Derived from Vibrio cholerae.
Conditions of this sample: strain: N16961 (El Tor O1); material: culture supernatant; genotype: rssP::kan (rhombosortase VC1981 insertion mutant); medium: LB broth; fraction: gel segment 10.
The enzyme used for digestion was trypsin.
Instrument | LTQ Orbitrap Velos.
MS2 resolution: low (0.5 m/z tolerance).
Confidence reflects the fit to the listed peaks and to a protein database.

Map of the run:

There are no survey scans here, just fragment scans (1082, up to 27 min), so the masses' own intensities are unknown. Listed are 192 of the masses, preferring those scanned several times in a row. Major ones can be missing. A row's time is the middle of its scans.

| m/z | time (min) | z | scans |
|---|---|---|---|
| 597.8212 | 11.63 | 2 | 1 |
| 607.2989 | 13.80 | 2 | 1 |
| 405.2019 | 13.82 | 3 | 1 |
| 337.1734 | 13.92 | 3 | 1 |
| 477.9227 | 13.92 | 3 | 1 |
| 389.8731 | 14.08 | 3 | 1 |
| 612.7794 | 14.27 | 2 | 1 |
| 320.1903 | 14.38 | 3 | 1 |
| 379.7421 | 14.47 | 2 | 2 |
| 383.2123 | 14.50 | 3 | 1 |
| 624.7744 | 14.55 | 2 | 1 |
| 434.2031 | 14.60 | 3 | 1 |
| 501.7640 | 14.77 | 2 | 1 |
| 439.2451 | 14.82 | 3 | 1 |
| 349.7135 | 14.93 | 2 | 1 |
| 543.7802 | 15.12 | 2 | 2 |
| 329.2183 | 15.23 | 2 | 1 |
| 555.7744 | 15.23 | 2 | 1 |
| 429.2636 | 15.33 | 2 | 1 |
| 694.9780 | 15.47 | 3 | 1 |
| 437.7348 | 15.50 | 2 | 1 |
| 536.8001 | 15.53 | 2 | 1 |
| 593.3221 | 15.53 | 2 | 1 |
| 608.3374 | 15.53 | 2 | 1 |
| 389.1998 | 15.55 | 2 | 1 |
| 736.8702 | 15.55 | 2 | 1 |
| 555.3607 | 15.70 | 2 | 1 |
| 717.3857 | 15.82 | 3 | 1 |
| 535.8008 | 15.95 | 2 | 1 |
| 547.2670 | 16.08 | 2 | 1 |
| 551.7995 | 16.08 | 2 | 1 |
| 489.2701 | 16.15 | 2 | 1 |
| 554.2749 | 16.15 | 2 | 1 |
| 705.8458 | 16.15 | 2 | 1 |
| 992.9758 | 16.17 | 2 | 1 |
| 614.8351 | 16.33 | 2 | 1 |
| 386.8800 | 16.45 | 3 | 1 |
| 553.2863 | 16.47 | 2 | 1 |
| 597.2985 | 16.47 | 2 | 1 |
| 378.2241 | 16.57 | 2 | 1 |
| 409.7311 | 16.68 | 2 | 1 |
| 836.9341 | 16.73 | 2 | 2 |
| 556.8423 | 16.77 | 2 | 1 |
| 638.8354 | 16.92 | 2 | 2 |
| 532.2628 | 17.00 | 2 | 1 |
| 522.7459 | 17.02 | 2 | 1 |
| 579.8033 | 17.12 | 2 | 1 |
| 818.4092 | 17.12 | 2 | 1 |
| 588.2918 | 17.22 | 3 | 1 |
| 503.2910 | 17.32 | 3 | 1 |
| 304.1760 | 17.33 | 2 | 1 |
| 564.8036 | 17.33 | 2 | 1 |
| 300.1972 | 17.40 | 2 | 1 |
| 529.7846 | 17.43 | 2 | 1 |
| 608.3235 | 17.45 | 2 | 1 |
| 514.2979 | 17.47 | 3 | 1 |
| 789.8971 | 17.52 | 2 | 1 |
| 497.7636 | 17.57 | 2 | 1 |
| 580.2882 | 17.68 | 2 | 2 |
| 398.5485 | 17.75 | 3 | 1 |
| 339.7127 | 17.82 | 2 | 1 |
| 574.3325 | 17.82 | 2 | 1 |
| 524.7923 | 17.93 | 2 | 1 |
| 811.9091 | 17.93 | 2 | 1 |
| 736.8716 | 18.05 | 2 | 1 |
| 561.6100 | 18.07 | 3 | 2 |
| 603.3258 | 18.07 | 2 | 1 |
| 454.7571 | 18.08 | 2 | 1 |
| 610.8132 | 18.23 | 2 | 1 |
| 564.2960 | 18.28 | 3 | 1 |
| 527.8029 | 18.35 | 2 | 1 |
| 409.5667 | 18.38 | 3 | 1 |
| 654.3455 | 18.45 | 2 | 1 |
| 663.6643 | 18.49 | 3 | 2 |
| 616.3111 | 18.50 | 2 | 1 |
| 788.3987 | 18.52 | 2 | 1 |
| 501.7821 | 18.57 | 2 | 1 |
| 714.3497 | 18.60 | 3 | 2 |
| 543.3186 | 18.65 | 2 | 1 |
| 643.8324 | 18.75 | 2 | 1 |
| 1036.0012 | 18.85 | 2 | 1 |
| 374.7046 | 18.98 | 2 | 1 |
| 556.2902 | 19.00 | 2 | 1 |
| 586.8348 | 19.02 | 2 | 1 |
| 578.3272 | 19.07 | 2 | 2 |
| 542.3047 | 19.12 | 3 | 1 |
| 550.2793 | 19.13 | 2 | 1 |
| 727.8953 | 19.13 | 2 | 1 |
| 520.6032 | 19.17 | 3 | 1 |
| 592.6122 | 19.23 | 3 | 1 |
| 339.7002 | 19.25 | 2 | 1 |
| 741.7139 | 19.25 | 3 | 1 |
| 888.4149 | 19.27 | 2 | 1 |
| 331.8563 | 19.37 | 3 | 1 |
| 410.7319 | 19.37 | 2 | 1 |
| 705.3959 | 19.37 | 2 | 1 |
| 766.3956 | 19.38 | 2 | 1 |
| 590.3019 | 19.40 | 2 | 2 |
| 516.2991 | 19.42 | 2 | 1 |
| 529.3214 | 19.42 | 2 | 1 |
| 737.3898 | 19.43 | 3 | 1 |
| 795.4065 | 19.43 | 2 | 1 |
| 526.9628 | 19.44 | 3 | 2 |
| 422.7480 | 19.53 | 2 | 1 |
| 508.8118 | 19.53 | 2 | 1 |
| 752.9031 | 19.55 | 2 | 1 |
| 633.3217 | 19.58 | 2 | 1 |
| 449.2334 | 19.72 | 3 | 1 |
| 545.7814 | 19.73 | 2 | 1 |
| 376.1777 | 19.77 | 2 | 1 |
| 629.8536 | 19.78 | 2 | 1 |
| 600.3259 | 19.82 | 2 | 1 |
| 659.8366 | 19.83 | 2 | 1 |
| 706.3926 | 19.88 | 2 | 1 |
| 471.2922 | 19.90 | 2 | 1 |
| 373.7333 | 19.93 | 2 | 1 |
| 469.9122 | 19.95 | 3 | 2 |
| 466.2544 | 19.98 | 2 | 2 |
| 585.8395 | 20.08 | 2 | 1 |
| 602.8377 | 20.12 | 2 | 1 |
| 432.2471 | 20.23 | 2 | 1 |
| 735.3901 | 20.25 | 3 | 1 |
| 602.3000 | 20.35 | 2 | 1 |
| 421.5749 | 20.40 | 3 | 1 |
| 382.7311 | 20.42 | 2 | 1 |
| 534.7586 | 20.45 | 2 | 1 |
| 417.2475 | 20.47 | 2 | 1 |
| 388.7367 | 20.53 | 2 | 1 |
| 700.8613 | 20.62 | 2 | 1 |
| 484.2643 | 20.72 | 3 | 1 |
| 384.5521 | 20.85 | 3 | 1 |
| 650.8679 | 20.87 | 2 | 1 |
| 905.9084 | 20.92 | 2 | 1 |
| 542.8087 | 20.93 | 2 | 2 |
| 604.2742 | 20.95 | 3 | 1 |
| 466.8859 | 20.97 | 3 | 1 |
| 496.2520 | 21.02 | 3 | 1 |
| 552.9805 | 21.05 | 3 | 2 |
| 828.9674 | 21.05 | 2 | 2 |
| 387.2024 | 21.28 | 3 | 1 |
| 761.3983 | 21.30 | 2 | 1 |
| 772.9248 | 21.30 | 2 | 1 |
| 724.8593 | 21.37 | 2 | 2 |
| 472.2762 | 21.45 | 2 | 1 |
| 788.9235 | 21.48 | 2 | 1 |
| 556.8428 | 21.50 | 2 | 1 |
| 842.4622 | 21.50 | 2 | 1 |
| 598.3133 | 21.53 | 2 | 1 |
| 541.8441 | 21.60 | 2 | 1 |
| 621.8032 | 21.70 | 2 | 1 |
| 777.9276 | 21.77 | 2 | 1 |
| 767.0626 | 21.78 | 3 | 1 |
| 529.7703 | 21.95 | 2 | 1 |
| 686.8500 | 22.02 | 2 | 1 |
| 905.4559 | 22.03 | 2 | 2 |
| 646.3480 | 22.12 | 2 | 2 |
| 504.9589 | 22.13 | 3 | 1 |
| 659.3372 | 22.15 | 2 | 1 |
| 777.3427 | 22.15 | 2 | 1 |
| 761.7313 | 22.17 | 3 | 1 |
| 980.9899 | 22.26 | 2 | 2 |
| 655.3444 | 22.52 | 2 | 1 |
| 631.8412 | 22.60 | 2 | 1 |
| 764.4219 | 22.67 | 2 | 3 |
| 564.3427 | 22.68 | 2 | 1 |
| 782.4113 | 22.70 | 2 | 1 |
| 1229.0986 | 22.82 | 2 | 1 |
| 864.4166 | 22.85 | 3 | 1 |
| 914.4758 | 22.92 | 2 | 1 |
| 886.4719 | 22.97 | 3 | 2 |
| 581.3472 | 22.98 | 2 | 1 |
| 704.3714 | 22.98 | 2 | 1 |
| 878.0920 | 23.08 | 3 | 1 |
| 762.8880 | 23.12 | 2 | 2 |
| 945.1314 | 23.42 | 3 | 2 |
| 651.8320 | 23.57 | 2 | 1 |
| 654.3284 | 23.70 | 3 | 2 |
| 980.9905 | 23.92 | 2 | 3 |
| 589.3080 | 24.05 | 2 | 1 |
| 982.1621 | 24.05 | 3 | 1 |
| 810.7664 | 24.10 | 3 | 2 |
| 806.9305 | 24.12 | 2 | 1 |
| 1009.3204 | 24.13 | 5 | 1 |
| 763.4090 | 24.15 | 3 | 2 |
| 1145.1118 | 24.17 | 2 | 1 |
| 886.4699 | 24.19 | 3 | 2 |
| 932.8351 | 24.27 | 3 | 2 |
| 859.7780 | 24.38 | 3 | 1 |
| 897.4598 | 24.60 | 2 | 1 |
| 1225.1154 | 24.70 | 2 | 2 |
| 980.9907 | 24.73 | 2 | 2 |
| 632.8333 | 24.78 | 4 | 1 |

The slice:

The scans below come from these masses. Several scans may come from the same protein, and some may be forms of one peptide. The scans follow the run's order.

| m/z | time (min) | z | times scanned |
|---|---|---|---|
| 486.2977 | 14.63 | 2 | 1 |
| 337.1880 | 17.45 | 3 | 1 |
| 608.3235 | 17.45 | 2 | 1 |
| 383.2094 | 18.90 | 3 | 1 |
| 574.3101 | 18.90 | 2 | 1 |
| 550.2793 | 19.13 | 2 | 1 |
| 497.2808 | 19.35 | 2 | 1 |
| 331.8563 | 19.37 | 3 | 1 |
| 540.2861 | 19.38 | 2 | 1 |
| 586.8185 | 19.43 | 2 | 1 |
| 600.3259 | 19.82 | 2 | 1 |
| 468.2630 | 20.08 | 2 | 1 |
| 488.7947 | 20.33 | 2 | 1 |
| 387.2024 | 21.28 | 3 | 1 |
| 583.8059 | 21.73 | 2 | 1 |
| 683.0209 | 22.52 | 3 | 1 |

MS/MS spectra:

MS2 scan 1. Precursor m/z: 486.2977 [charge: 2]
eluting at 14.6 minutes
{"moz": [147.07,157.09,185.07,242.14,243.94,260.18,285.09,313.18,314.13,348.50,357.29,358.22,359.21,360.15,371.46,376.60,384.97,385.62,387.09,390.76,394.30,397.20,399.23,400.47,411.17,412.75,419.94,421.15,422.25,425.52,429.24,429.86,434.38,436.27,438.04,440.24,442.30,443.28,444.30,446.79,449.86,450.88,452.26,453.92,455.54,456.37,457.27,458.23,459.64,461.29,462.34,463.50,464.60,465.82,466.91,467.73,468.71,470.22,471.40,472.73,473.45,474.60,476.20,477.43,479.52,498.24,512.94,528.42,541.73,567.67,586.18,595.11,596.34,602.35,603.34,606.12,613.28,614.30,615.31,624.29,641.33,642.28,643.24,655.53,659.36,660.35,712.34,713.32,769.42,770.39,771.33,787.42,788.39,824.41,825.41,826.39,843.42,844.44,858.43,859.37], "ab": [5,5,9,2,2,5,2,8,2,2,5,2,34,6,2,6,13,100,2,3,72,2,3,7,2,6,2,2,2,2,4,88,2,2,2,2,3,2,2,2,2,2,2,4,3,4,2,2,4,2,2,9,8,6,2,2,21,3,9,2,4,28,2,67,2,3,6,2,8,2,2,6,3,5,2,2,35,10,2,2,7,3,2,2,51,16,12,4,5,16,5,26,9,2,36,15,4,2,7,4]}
Candidate: IAQGKDVLK [99%]
Protein: Cytochrome c5 family protein (D6U24_18410, A0A0H6WUT7)
Identified fragments:
- y8++, 429.86
- y7++, 394.30
- parent-H2O++, 477.43
- y6, 659.36
- b8, 825.41
- b6, 613.28
- y3, 359.21
- y7, 787.42
- y7-NH3, 770.39
- y6 iso1, 660.35
- b8 iso1, 826.39
- b7, 712.34
- b6 iso1, 614.30
- b2, 185.07
- y7 iso1, 788.39
- b3, 313.18
- y6-H2O, 641.33
- y8, 858.43
- y3 iso1, 360.15
- y1, 147.07
- a2, 157.09
- y7-H2O, 769.42
- y7-NH3 iso1, 771.33
- y2, 260.18
- y5, 602.35
- b7 iso1, 713.32
- y8 iso1, 859.37
- b5, 498.24
- a5, 470.22
- y5 iso1, 603.34

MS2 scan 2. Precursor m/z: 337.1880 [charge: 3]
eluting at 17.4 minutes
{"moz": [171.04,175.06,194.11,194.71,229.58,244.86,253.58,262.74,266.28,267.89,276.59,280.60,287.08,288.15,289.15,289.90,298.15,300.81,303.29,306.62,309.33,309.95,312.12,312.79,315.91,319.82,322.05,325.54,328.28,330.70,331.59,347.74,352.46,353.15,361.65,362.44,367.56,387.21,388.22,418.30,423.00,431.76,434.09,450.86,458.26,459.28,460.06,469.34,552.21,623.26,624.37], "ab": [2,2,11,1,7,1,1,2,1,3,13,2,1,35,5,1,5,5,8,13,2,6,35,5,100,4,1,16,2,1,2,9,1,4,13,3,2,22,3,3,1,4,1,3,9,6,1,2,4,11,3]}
Candidate: M[Oxidation]KFEAVLR [99%]
Protein: Large ribosomal subunit protein bL25 (rplY, Q9KRK0)
Identified fragments:
- b5++, 312.12
- y2, 288.15
- y3, 387.21
- b6++, 361.65
- b4++, 276.59
- b5, 623.26
- y3++, 194.11
- y4, 458.26
- b5-H2O++, 303.29
- y4++, 229.58
- b4, 552.21
- y7++, 431.76
- y3 iso1, 388.22
- b5 iso1, 624.37
- b7++, 418.30
- y1, 175.06

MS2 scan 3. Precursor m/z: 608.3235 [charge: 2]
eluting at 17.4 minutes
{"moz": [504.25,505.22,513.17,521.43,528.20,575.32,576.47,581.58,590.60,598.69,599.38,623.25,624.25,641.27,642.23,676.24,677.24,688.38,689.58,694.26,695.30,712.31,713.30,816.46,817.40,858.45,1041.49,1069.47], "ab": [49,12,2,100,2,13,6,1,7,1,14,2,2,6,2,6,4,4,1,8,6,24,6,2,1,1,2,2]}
Candidate: SSPQQLAPLM[Oxidation]K [99%]
Protein: S8 family peptidase (D6U24_16445, A0A0H4JPK8)
Identified fragments:
- y9++, 521.43
- y4, 504.25
- b7, 712.31
- parent-H2O++, 599.38
- y5, 575.32
- y4 iso1, 505.22
- b7-H2O, 694.26
- b6, 641.27
- y5 iso1, 576.47
- b7 iso1, 713.30
- y6, 688.38
- y7, 816.46
- b6-H2O, 623.25
- b5, 528.20
- b10, 1069.47
- b6 iso1, 642.23
- y7 iso1, 817.40

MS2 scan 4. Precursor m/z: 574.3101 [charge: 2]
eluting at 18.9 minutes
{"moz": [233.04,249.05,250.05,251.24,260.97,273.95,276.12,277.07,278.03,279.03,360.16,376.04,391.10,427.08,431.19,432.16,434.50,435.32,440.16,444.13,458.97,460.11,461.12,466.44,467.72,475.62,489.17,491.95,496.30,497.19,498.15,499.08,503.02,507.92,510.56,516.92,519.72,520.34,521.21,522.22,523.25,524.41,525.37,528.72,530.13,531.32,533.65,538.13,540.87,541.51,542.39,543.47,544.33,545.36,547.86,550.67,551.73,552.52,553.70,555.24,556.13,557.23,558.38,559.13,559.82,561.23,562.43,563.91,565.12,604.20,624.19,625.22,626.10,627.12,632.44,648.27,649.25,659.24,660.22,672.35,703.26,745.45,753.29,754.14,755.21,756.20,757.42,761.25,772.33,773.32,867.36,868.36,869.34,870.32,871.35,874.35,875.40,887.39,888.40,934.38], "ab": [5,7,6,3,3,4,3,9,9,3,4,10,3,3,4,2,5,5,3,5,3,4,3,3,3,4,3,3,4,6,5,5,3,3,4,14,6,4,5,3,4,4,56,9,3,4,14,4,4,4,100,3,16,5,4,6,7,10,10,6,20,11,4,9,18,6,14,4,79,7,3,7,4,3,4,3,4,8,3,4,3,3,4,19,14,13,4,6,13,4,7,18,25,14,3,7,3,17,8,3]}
Candidate: M[Oxidation]IDLDLAGKR [98%]
Protein: Phosphoglycerate kinase (pgk, P0C6Q3)
Identified fragments:
- parent-H2O++, 565.12
- y8-H2O, 869.34
- y8, 887.39
- y5, 544.33
- y8-H2O iso1, 870.32
- y7, 772.33
- b3, 376.04
- y6, 659.24
- y8 iso1, 888.40
- b5, 604.20
- a2, 233.04
- y5 iso1, 545.36
- y3, 360.16
- y7 iso1, 773.32
- y4, 431.19
- y6 iso1, 660.22
- b2, 260.97
- b4, 489.17

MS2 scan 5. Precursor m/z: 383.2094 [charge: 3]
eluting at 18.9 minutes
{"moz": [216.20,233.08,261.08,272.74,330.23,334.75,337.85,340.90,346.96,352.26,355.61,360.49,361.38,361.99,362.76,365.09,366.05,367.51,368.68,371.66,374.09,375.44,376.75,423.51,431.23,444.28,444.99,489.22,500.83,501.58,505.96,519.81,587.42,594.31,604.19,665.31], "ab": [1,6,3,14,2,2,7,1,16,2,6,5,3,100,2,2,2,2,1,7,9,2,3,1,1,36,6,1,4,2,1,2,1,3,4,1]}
Candidate: M[Oxidation]IDLDLAGKR [99%]
Protein: Phosphoglycerate kinase (pgk, P0C6Q3)
Identified fragments:
- y8++, 444.28
- y5++, 272.74
- a2, 233.08
- y9++, 500.83
- b5, 604.19
- b2, 261.08
- y6++, 330.23

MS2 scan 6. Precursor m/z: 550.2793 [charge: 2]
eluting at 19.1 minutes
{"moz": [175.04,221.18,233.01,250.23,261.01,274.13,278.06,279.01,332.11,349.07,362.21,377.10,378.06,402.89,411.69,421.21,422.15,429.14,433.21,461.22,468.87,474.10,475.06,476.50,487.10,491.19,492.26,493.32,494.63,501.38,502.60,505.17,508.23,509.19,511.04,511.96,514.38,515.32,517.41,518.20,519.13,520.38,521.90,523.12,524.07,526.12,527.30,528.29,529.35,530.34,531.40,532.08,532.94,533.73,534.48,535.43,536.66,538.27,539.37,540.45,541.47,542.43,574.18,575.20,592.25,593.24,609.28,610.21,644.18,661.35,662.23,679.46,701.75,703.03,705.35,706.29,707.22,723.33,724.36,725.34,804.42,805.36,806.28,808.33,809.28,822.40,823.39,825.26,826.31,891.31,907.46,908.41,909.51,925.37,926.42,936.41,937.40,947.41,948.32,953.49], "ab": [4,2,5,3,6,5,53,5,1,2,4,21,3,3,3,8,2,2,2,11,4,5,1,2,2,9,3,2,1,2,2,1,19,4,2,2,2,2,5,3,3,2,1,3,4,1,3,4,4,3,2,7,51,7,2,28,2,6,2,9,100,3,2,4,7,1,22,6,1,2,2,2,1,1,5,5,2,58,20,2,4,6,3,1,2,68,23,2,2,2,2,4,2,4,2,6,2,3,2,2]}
Candidate: YNVNTSFVR [99%]
Protein: ABC transporter substrate-binding protein (EYB64_13545, A0A7Z7YEG7)
Identified fragments:
- parent-H2O++, 541.47
- y7, 822.40
- y6, 723.33
- b2, 278.06
- y7 iso1, 823.39
- y5, 609.28
- b3, 377.10
- y6 iso1, 724.36
- y4, 508.23
- b4, 491.19
- y3, 421.21
- y8, 936.41
- b2-NH3, 261.01
- y5 iso1, 610.21
- y7-NH3, 805.36
- y6-NH3, 706.29
- b4-NH3, 474.10
- y2, 274.13
- y6-H2O, 705.35
- b8-NH3, 908.41
- b8, 925.37
- y1, 175.04
- b5-NH3, 575.20
- y4 iso1, 509.19
- y7-H2O, 804.42
- b3 iso1, 378.06
- b4 iso1, 492.26
- y7-NH3 iso1, 806.28
- y8 iso1, 937.40
- b5-H2O, 574.18
- y6-NH3 iso1, 707.22
- b8 iso1, 926.42
- b7-NH3, 809.28
- a3, 349.07
- b8-NH3 iso1, 909.51
- y3 iso1, 422.15
- b4-NH3 iso1, 475.06

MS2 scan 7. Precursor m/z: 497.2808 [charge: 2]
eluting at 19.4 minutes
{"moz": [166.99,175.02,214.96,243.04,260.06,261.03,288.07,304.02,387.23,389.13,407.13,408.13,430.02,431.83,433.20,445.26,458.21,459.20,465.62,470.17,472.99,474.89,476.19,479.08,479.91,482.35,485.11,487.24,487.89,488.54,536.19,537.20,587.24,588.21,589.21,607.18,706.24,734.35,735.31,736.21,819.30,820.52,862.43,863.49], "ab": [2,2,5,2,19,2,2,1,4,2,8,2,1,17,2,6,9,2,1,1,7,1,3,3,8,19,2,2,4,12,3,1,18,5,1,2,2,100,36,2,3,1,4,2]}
Relative to scan 2, this peptide measures about 16.00 Da lighter. Recurring here: scan 2's y1, y2, y3, y4 and y7++. Moved by the same mass: scan 2's b4 to 536.19, b5 to 607.18.
Candidate: MKFEAVLR [99%]
Protein: Large ribosomal subunit protein bL25 (rplY, Q9KRK0)
Identified fragments:
- y6, 734.35
- y6 iso1, 735.31
- b2, 260.06
- y5, 587.24
- y7++, 431.83
- y4, 458.21
- b3, 407.13
- y5 iso1, 588.21
- y7, 862.43
- y3, 387.23
- b4, 536.19
- b7, 819.30
- y2, 288.07
- y4 iso1, 459.20
- b2-NH3, 243.04
- y7 iso1, 863.49
- b5, 607.18
- b6, 706.24
- b3 iso1, 408.13
- y1, 175.02
- b4 iso1, 537.20

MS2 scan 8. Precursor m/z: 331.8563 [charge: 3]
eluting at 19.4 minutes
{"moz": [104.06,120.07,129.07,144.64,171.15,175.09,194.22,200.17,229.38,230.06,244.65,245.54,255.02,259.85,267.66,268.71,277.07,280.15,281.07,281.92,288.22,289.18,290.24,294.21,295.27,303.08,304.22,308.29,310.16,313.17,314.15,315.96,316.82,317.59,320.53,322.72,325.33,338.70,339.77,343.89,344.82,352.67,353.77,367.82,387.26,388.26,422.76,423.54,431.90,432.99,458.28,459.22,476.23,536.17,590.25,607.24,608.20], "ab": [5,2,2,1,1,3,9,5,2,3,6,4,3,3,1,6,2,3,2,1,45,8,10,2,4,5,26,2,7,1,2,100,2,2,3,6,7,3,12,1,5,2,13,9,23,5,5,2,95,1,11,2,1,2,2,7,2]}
The same neutral mass as scan 7, at another charge and at about the same time. Recurring here: that scan's b4, b5, y1, y2, y3, y4 and y7++.
Candidate: MKFEAVLR [99%]
Protein: Large ribosomal subunit protein bL25 (rplY, Q9KRK0)
Identified fragments:
- y7++, 431.90
- y2, 288.22
- b5++, 304.22
- y3, 387.26
- b6++, 353.77
- y4, 458.28
- y3++, 194.22
- y6++, 367.82
- b5, 607.24
- b4++, 268.71
- y3 iso1, 388.26
- y1, 175.09
- y4 iso1, 459.22
- b4, 536.17
- b5 iso1, 608.20

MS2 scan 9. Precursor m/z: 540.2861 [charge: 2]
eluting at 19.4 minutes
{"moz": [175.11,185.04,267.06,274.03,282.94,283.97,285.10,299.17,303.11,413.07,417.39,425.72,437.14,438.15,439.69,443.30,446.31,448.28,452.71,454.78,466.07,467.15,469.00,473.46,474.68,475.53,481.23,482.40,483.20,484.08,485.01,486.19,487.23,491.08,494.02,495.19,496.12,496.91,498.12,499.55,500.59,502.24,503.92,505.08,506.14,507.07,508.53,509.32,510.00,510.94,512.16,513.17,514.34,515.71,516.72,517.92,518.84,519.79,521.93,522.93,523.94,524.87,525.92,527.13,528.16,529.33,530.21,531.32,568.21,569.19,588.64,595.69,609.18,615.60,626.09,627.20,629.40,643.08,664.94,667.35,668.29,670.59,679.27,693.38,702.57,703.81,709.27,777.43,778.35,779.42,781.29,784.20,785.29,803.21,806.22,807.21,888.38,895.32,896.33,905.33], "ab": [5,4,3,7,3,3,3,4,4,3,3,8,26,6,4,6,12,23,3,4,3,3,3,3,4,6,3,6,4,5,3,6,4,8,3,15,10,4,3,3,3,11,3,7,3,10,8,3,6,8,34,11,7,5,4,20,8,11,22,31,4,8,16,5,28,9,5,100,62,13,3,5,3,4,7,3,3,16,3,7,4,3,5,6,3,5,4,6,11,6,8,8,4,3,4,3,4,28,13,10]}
Candidate: AINNVMYVR [99%]
Protein: Flagella assembly protein FlgT (BC353_00930, A0A0F2TTM6)
Identified fragments:
- parent-H2O++, 531.32
- y4, 568.21
- b5, 512.16
- y7, 895.32
- y3, 437.14
- y7++, 448.28
- b6, 643.08
- b5-NH3, 495.19
- y4 iso1, 569.19
- y7 iso1, 896.33
- b5 iso1, 513.17
- b8, 905.33
- y6, 781.29
- y2, 274.03
- y5, 667.35
- y3 iso1, 438.15
- y1, 175.11
- b2, 185.04
- y5 iso1, 668.29
- b7, 806.22
- b4, 413.07

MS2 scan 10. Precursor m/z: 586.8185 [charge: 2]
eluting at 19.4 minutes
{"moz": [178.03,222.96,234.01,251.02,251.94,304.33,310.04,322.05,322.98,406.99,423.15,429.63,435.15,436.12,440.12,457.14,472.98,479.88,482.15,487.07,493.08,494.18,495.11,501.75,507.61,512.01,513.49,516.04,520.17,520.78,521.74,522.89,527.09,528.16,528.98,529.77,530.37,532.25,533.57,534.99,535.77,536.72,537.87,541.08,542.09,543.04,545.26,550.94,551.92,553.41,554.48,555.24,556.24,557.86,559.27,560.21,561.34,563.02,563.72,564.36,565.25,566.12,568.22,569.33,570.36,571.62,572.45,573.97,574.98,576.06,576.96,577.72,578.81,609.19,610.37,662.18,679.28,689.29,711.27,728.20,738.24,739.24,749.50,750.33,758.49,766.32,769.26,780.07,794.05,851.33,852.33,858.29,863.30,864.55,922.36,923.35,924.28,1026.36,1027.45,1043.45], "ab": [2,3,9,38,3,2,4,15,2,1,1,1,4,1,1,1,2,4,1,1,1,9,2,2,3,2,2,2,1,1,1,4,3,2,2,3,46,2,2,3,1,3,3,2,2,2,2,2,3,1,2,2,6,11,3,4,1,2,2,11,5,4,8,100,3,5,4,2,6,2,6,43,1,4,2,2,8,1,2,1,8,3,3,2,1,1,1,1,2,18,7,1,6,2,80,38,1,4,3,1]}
Candidate: LHALEDALYK [99%]
Protein: Flagella assembly protein FlgT (BC353_00930, A0A0F2TTM6)
Identified fragments:
- y8, 922.36
- y9++, 530.37
- parent-H2O++, 577.72
- b2, 251.02
- y8 iso1, 923.35
- y7, 851.33
- b3, 322.05
- b5, 564.36
- b2-NH3, 234.01
- y4, 494.18
- y6, 738.24
- b6, 679.28
- y7 iso1, 852.33
- b8, 863.30
- b5 iso1, 565.25
- b9, 1026.36
- y5, 609.19
- b4, 435.15
- y2, 310.04
- y6 iso1, 739.24
- a2, 222.96
- b9 iso1, 1027.45
- y4 iso1, 495.11
- y5 iso1, 610.37
- b4 iso1, 436.12

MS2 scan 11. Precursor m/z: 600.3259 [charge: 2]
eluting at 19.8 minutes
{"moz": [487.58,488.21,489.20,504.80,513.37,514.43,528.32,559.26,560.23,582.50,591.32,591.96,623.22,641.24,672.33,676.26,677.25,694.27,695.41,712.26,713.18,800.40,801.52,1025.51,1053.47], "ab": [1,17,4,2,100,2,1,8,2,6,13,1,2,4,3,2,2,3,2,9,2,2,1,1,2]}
Compared with scan 3, this peptide measures about 16.00 Da lighter. The peaks in common include scan 3's b6 and b7. Moved by the same mass: scan 3's b10 to 1053.47, y4 to 488.21, y5 to 559.26, y6 to 672.33, y7 to 800.40.
Candidate: SSPQQLAPLMK [99%]
Protein: S8 family peptidase (D6U24_16445, A0A0H4JPK8)
Identified fragments:
- y9++, 513.37
- y4, 488.21
- parent-H2O++, 591.32
- b7, 712.26
- y5, 559.26
- b6, 641.24
- y4 iso1, 489.20
- b7-H2O, 694.27
- y6, 672.33
- b7 iso1, 713.18
- y7, 800.40
- y5 iso1, 560.23
- b6-H2O, 623.22
- b10, 1053.47
- b7-H2O iso1, 695.41
- y7 iso1, 801.52

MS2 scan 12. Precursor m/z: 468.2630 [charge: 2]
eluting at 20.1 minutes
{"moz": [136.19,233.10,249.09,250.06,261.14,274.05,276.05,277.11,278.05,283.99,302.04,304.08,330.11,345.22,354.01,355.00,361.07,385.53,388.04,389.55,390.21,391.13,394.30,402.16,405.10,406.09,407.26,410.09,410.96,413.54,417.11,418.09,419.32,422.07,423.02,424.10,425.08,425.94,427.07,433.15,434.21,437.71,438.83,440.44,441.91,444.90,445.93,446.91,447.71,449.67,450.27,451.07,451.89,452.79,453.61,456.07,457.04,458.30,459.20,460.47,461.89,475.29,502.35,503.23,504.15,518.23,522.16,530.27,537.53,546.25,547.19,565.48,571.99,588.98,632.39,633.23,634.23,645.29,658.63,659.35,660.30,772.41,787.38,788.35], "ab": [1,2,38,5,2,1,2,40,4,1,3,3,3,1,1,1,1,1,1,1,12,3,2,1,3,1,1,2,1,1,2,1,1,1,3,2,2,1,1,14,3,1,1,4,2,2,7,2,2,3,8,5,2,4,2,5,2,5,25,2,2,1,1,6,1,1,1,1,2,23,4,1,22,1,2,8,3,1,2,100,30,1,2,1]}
Candidate: YILIEER [95%]
Protein: Flagella assembly protein FlgT (BC353_00930, A0A0F2TTM6)
Identified fragments:
- y5, 659.35
- b2, 277.11
- a2, 249.09
- y5 iso1, 660.30
- parent-H2O++, 459.20
- y4, 546.25
- y3, 433.15
- b3, 390.21
- b4, 503.23
- y4 iso1, 547.19
- y5++, 330.11
- y2, 304.08
- b3 iso1, 391.13
- y3 iso1, 434.21
- b5, 632.39
- b4 iso1, 504.15

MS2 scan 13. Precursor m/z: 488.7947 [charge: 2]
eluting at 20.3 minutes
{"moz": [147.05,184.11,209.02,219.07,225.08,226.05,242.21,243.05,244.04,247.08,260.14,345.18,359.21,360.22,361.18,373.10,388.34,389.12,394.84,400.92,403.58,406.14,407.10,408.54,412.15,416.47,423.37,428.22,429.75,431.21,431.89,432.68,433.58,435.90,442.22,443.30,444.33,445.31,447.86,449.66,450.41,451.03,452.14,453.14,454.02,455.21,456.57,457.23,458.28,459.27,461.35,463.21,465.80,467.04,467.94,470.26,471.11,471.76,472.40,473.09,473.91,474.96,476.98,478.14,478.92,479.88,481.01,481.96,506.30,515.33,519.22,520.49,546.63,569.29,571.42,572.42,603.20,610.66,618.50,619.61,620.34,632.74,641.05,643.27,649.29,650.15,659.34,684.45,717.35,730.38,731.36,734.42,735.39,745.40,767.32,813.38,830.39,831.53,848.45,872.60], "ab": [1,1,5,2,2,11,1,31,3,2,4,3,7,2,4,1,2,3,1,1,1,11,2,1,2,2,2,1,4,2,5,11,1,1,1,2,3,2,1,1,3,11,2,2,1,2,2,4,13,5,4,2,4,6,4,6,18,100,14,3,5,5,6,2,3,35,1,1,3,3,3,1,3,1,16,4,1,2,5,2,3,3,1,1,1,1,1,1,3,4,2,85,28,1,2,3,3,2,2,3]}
Candidate: NQYIVVLK [99%]
Protein: S8 family peptidase (D6U24_16445, A0A0H4JPK8)
Identified fragments:
- y6, 734.42
- parent-H2O++, 479.88
- b2, 243.05
- y6 iso1, 735.39
- y5, 571.42
- y4, 458.28
- b3, 406.14
- b2-NH3, 226.05
- y3, 359.21
- y4 iso1, 459.27
- y5 iso1, 572.42
- y2, 260.14
- b4, 519.22
- b3-NH3, 389.12
- b6, 717.35
- b7, 830.39
- b7-NH3, 813.38
- b2-H2O, 225.08
- b3 iso1, 407.10
- b7 iso1, 831.53

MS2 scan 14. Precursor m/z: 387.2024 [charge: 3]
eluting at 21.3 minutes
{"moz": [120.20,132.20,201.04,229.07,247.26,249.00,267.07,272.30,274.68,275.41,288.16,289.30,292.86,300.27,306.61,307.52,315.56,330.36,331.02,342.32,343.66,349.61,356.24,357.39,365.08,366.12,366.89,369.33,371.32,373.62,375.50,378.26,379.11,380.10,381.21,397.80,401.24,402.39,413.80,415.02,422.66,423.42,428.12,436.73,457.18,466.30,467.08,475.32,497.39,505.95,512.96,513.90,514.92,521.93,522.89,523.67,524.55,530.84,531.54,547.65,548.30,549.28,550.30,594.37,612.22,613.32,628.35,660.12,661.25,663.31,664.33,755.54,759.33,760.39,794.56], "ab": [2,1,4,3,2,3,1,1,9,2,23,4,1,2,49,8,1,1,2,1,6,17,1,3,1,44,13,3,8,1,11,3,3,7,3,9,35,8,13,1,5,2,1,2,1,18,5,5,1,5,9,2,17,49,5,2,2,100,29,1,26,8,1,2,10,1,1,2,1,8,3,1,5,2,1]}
Candidate: VEHMDFIRI [99%]
Protein: Large ribosomal subunit protein bL25 (rplY, Q9KRK0)
Identified fragments:
- y8++, 530.84
- b5++, 306.61
- y8-H2O++, 521.93
- b3, 366.12
- y3, 401.24
- y4, 548.30
- y2, 288.16
- y7++, 466.30
- b8++, 514.92
- b5, 612.22
- y4++, 274.68
- y6++, 397.80
- b6-H2O++, 371.32
- y3 iso1, 402.39
- y4 iso1, 549.28
- y5, 663.31
- b6++, 380.10
- b6, 759.33
- b4++, 249.00
- b2, 229.07
- y5 iso1, 664.33
- b6 iso1, 760.39
- b7++, 436.73
- b5 iso1, 613.32

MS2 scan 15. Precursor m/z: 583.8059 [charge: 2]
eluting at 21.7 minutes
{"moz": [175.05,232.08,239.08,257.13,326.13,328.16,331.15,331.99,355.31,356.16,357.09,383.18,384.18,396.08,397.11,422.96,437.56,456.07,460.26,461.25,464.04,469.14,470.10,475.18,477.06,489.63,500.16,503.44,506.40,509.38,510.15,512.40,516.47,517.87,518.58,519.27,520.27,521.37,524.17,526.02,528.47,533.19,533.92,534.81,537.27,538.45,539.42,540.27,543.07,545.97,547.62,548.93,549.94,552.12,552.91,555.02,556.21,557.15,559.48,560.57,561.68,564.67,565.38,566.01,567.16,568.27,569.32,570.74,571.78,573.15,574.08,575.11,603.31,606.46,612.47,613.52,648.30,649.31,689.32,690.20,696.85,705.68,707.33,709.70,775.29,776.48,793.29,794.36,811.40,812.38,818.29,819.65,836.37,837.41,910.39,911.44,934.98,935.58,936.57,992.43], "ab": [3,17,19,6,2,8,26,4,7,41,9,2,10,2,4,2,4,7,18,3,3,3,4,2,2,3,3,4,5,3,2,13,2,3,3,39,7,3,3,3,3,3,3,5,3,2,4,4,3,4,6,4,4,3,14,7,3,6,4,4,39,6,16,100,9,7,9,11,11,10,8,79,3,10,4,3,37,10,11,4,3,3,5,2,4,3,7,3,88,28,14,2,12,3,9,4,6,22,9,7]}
Candidate: [Acetyl]-TLVYSTEVGR [99%]
Protein: Translation initiation factor Sui1 (yciH, A0A655Z1B7)
Identified fragments:
- y7, 811.40
- parent-H2O++, 575.11
- b3, 356.16
- b4, 519.27
- y6, 648.30
- y7 iso1, 812.38
- y3, 331.15
- b8, 935.58
- b2-H2O, 239.08
- y4, 460.26
- y2, 232.08
- b7-H2O, 818.29
- y9++, 512.40
- b7, 836.37
- b6-H2O, 689.32
- y6 iso1, 649.31
- y8, 910.39
- b8 iso1, 936.57
- b3 iso1, 357.09
- a3, 328.16
- b4 iso1, 520.27
- b9, 992.43
- b2, 257.13
- b6, 707.33
- y8 iso1, 911.44
- b6-H2O iso1, 690.20
- b7 iso1, 837.41
- y4 iso1, 461.25
- y1, 175.05

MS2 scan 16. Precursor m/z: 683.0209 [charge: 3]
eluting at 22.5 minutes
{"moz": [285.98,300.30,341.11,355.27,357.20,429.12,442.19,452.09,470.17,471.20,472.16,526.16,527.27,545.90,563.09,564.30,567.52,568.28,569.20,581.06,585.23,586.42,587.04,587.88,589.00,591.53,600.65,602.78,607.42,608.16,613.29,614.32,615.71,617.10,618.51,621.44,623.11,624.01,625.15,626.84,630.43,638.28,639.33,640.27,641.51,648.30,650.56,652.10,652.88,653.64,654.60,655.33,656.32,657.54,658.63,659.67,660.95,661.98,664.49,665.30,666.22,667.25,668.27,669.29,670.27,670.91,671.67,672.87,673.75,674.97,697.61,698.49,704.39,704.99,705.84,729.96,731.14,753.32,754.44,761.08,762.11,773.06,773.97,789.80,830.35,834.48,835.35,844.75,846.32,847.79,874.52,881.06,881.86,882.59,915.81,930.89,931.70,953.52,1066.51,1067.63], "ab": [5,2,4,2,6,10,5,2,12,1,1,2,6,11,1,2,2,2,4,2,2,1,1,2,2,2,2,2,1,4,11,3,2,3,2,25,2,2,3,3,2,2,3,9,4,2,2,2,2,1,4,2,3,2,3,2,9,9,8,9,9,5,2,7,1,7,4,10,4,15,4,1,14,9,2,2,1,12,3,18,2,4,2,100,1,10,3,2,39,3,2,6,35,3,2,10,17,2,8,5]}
Candidate: GEVAIGIGFLHDYSLEQAK [99%]
Protein: ABC transporter substrate-binding protein (EYB64_13545, A0A7Z7YEG7)
Identified fragments:
- y14++, 789.80
- y15++, 846.32
- y16++, 881.86
- y13++, 761.08
- y12++, 704.39
- y9++, 545.90
- y17++, 930.89
- b7, 640.27
- b4, 357.20
- b6, 527.27
- b3, 285.98
- y8, 953.52

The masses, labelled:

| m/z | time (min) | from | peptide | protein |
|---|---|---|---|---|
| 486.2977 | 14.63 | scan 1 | IAQGKDVLK | Cytochrome c5 family protein (A0A0H6WUT7) |
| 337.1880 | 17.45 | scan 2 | M[Oxidation]KFEAVLR | rplY |
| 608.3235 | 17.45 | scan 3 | SSPQQLAPLM[Oxidation]K | S8 family peptidase (A0A0H4JPK8) |
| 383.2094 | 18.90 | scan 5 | M[Oxidation]IDLDLAGKR | pgk |
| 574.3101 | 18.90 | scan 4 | M[Oxidation]IDLDLAGKR | pgk |
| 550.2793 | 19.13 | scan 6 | YNVNTSFVR | ABC transporter substrate-binding protein (A0A7Z7YEG7) |
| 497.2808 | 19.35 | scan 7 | MKFEAVLR | rplY |
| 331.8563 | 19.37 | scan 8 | MKFEAVLR | rplY |
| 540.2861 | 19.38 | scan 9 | AINNVMYVR | Flagella assembly protein FlgT (A0A0F2TTM6) |
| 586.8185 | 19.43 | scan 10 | LHALEDALYK | Flagella assembly protein FlgT (A0A0F2TTM6) |
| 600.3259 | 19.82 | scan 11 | SSPQQLAPLMK | S8 family peptidase (A0A0H4JPK8) |
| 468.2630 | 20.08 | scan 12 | YILIEER | Flagella assembly protein FlgT (A0A0F2TTM6) |
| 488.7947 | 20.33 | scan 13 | NQYIVVLK | S8 family peptidase (A0A0H4JPK8) |
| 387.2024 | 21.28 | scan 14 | VEHMDFIRI | rplY |
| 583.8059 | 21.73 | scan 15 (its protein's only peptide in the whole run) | [Acetyl]-TLVYSTEVGR | yciH (rests on one peptide) |
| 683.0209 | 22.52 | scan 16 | GEVAIGIGFLHDYSLEQAK | ABC transporter substrate-binding protein (A0A7Z7YEG7) |

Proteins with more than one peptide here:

- Scans 2, 7, 8 and 14: 2 peptides of Large ribosomal subunit protein bL25 (rplY, Q9KRK0). These scans cover residues 1-8 and 84-92 of its 92 residues.
- Scans 3, 11 and 13: 2 peptides of S8 family peptidase (D6U24_16445, A0A0H4JPK8). These scans cover residues 32-42 and 51-58 of its 535 residues.
- Scans 6 and 16: 2 peptides of ABC transporter substrate-binding protein (EYB64_13545, A0A7Z7YEG7). These scans cover residues 52-60 and 220-238 of its 344 residues.
- Scans 9, 10 and 12: 3 peptides of Flagella assembly protein FlgT (BC353_00930, A0A0F2TTM6). These scans cover residues 43-52, 87-93 and 95-103 of its 377 residues.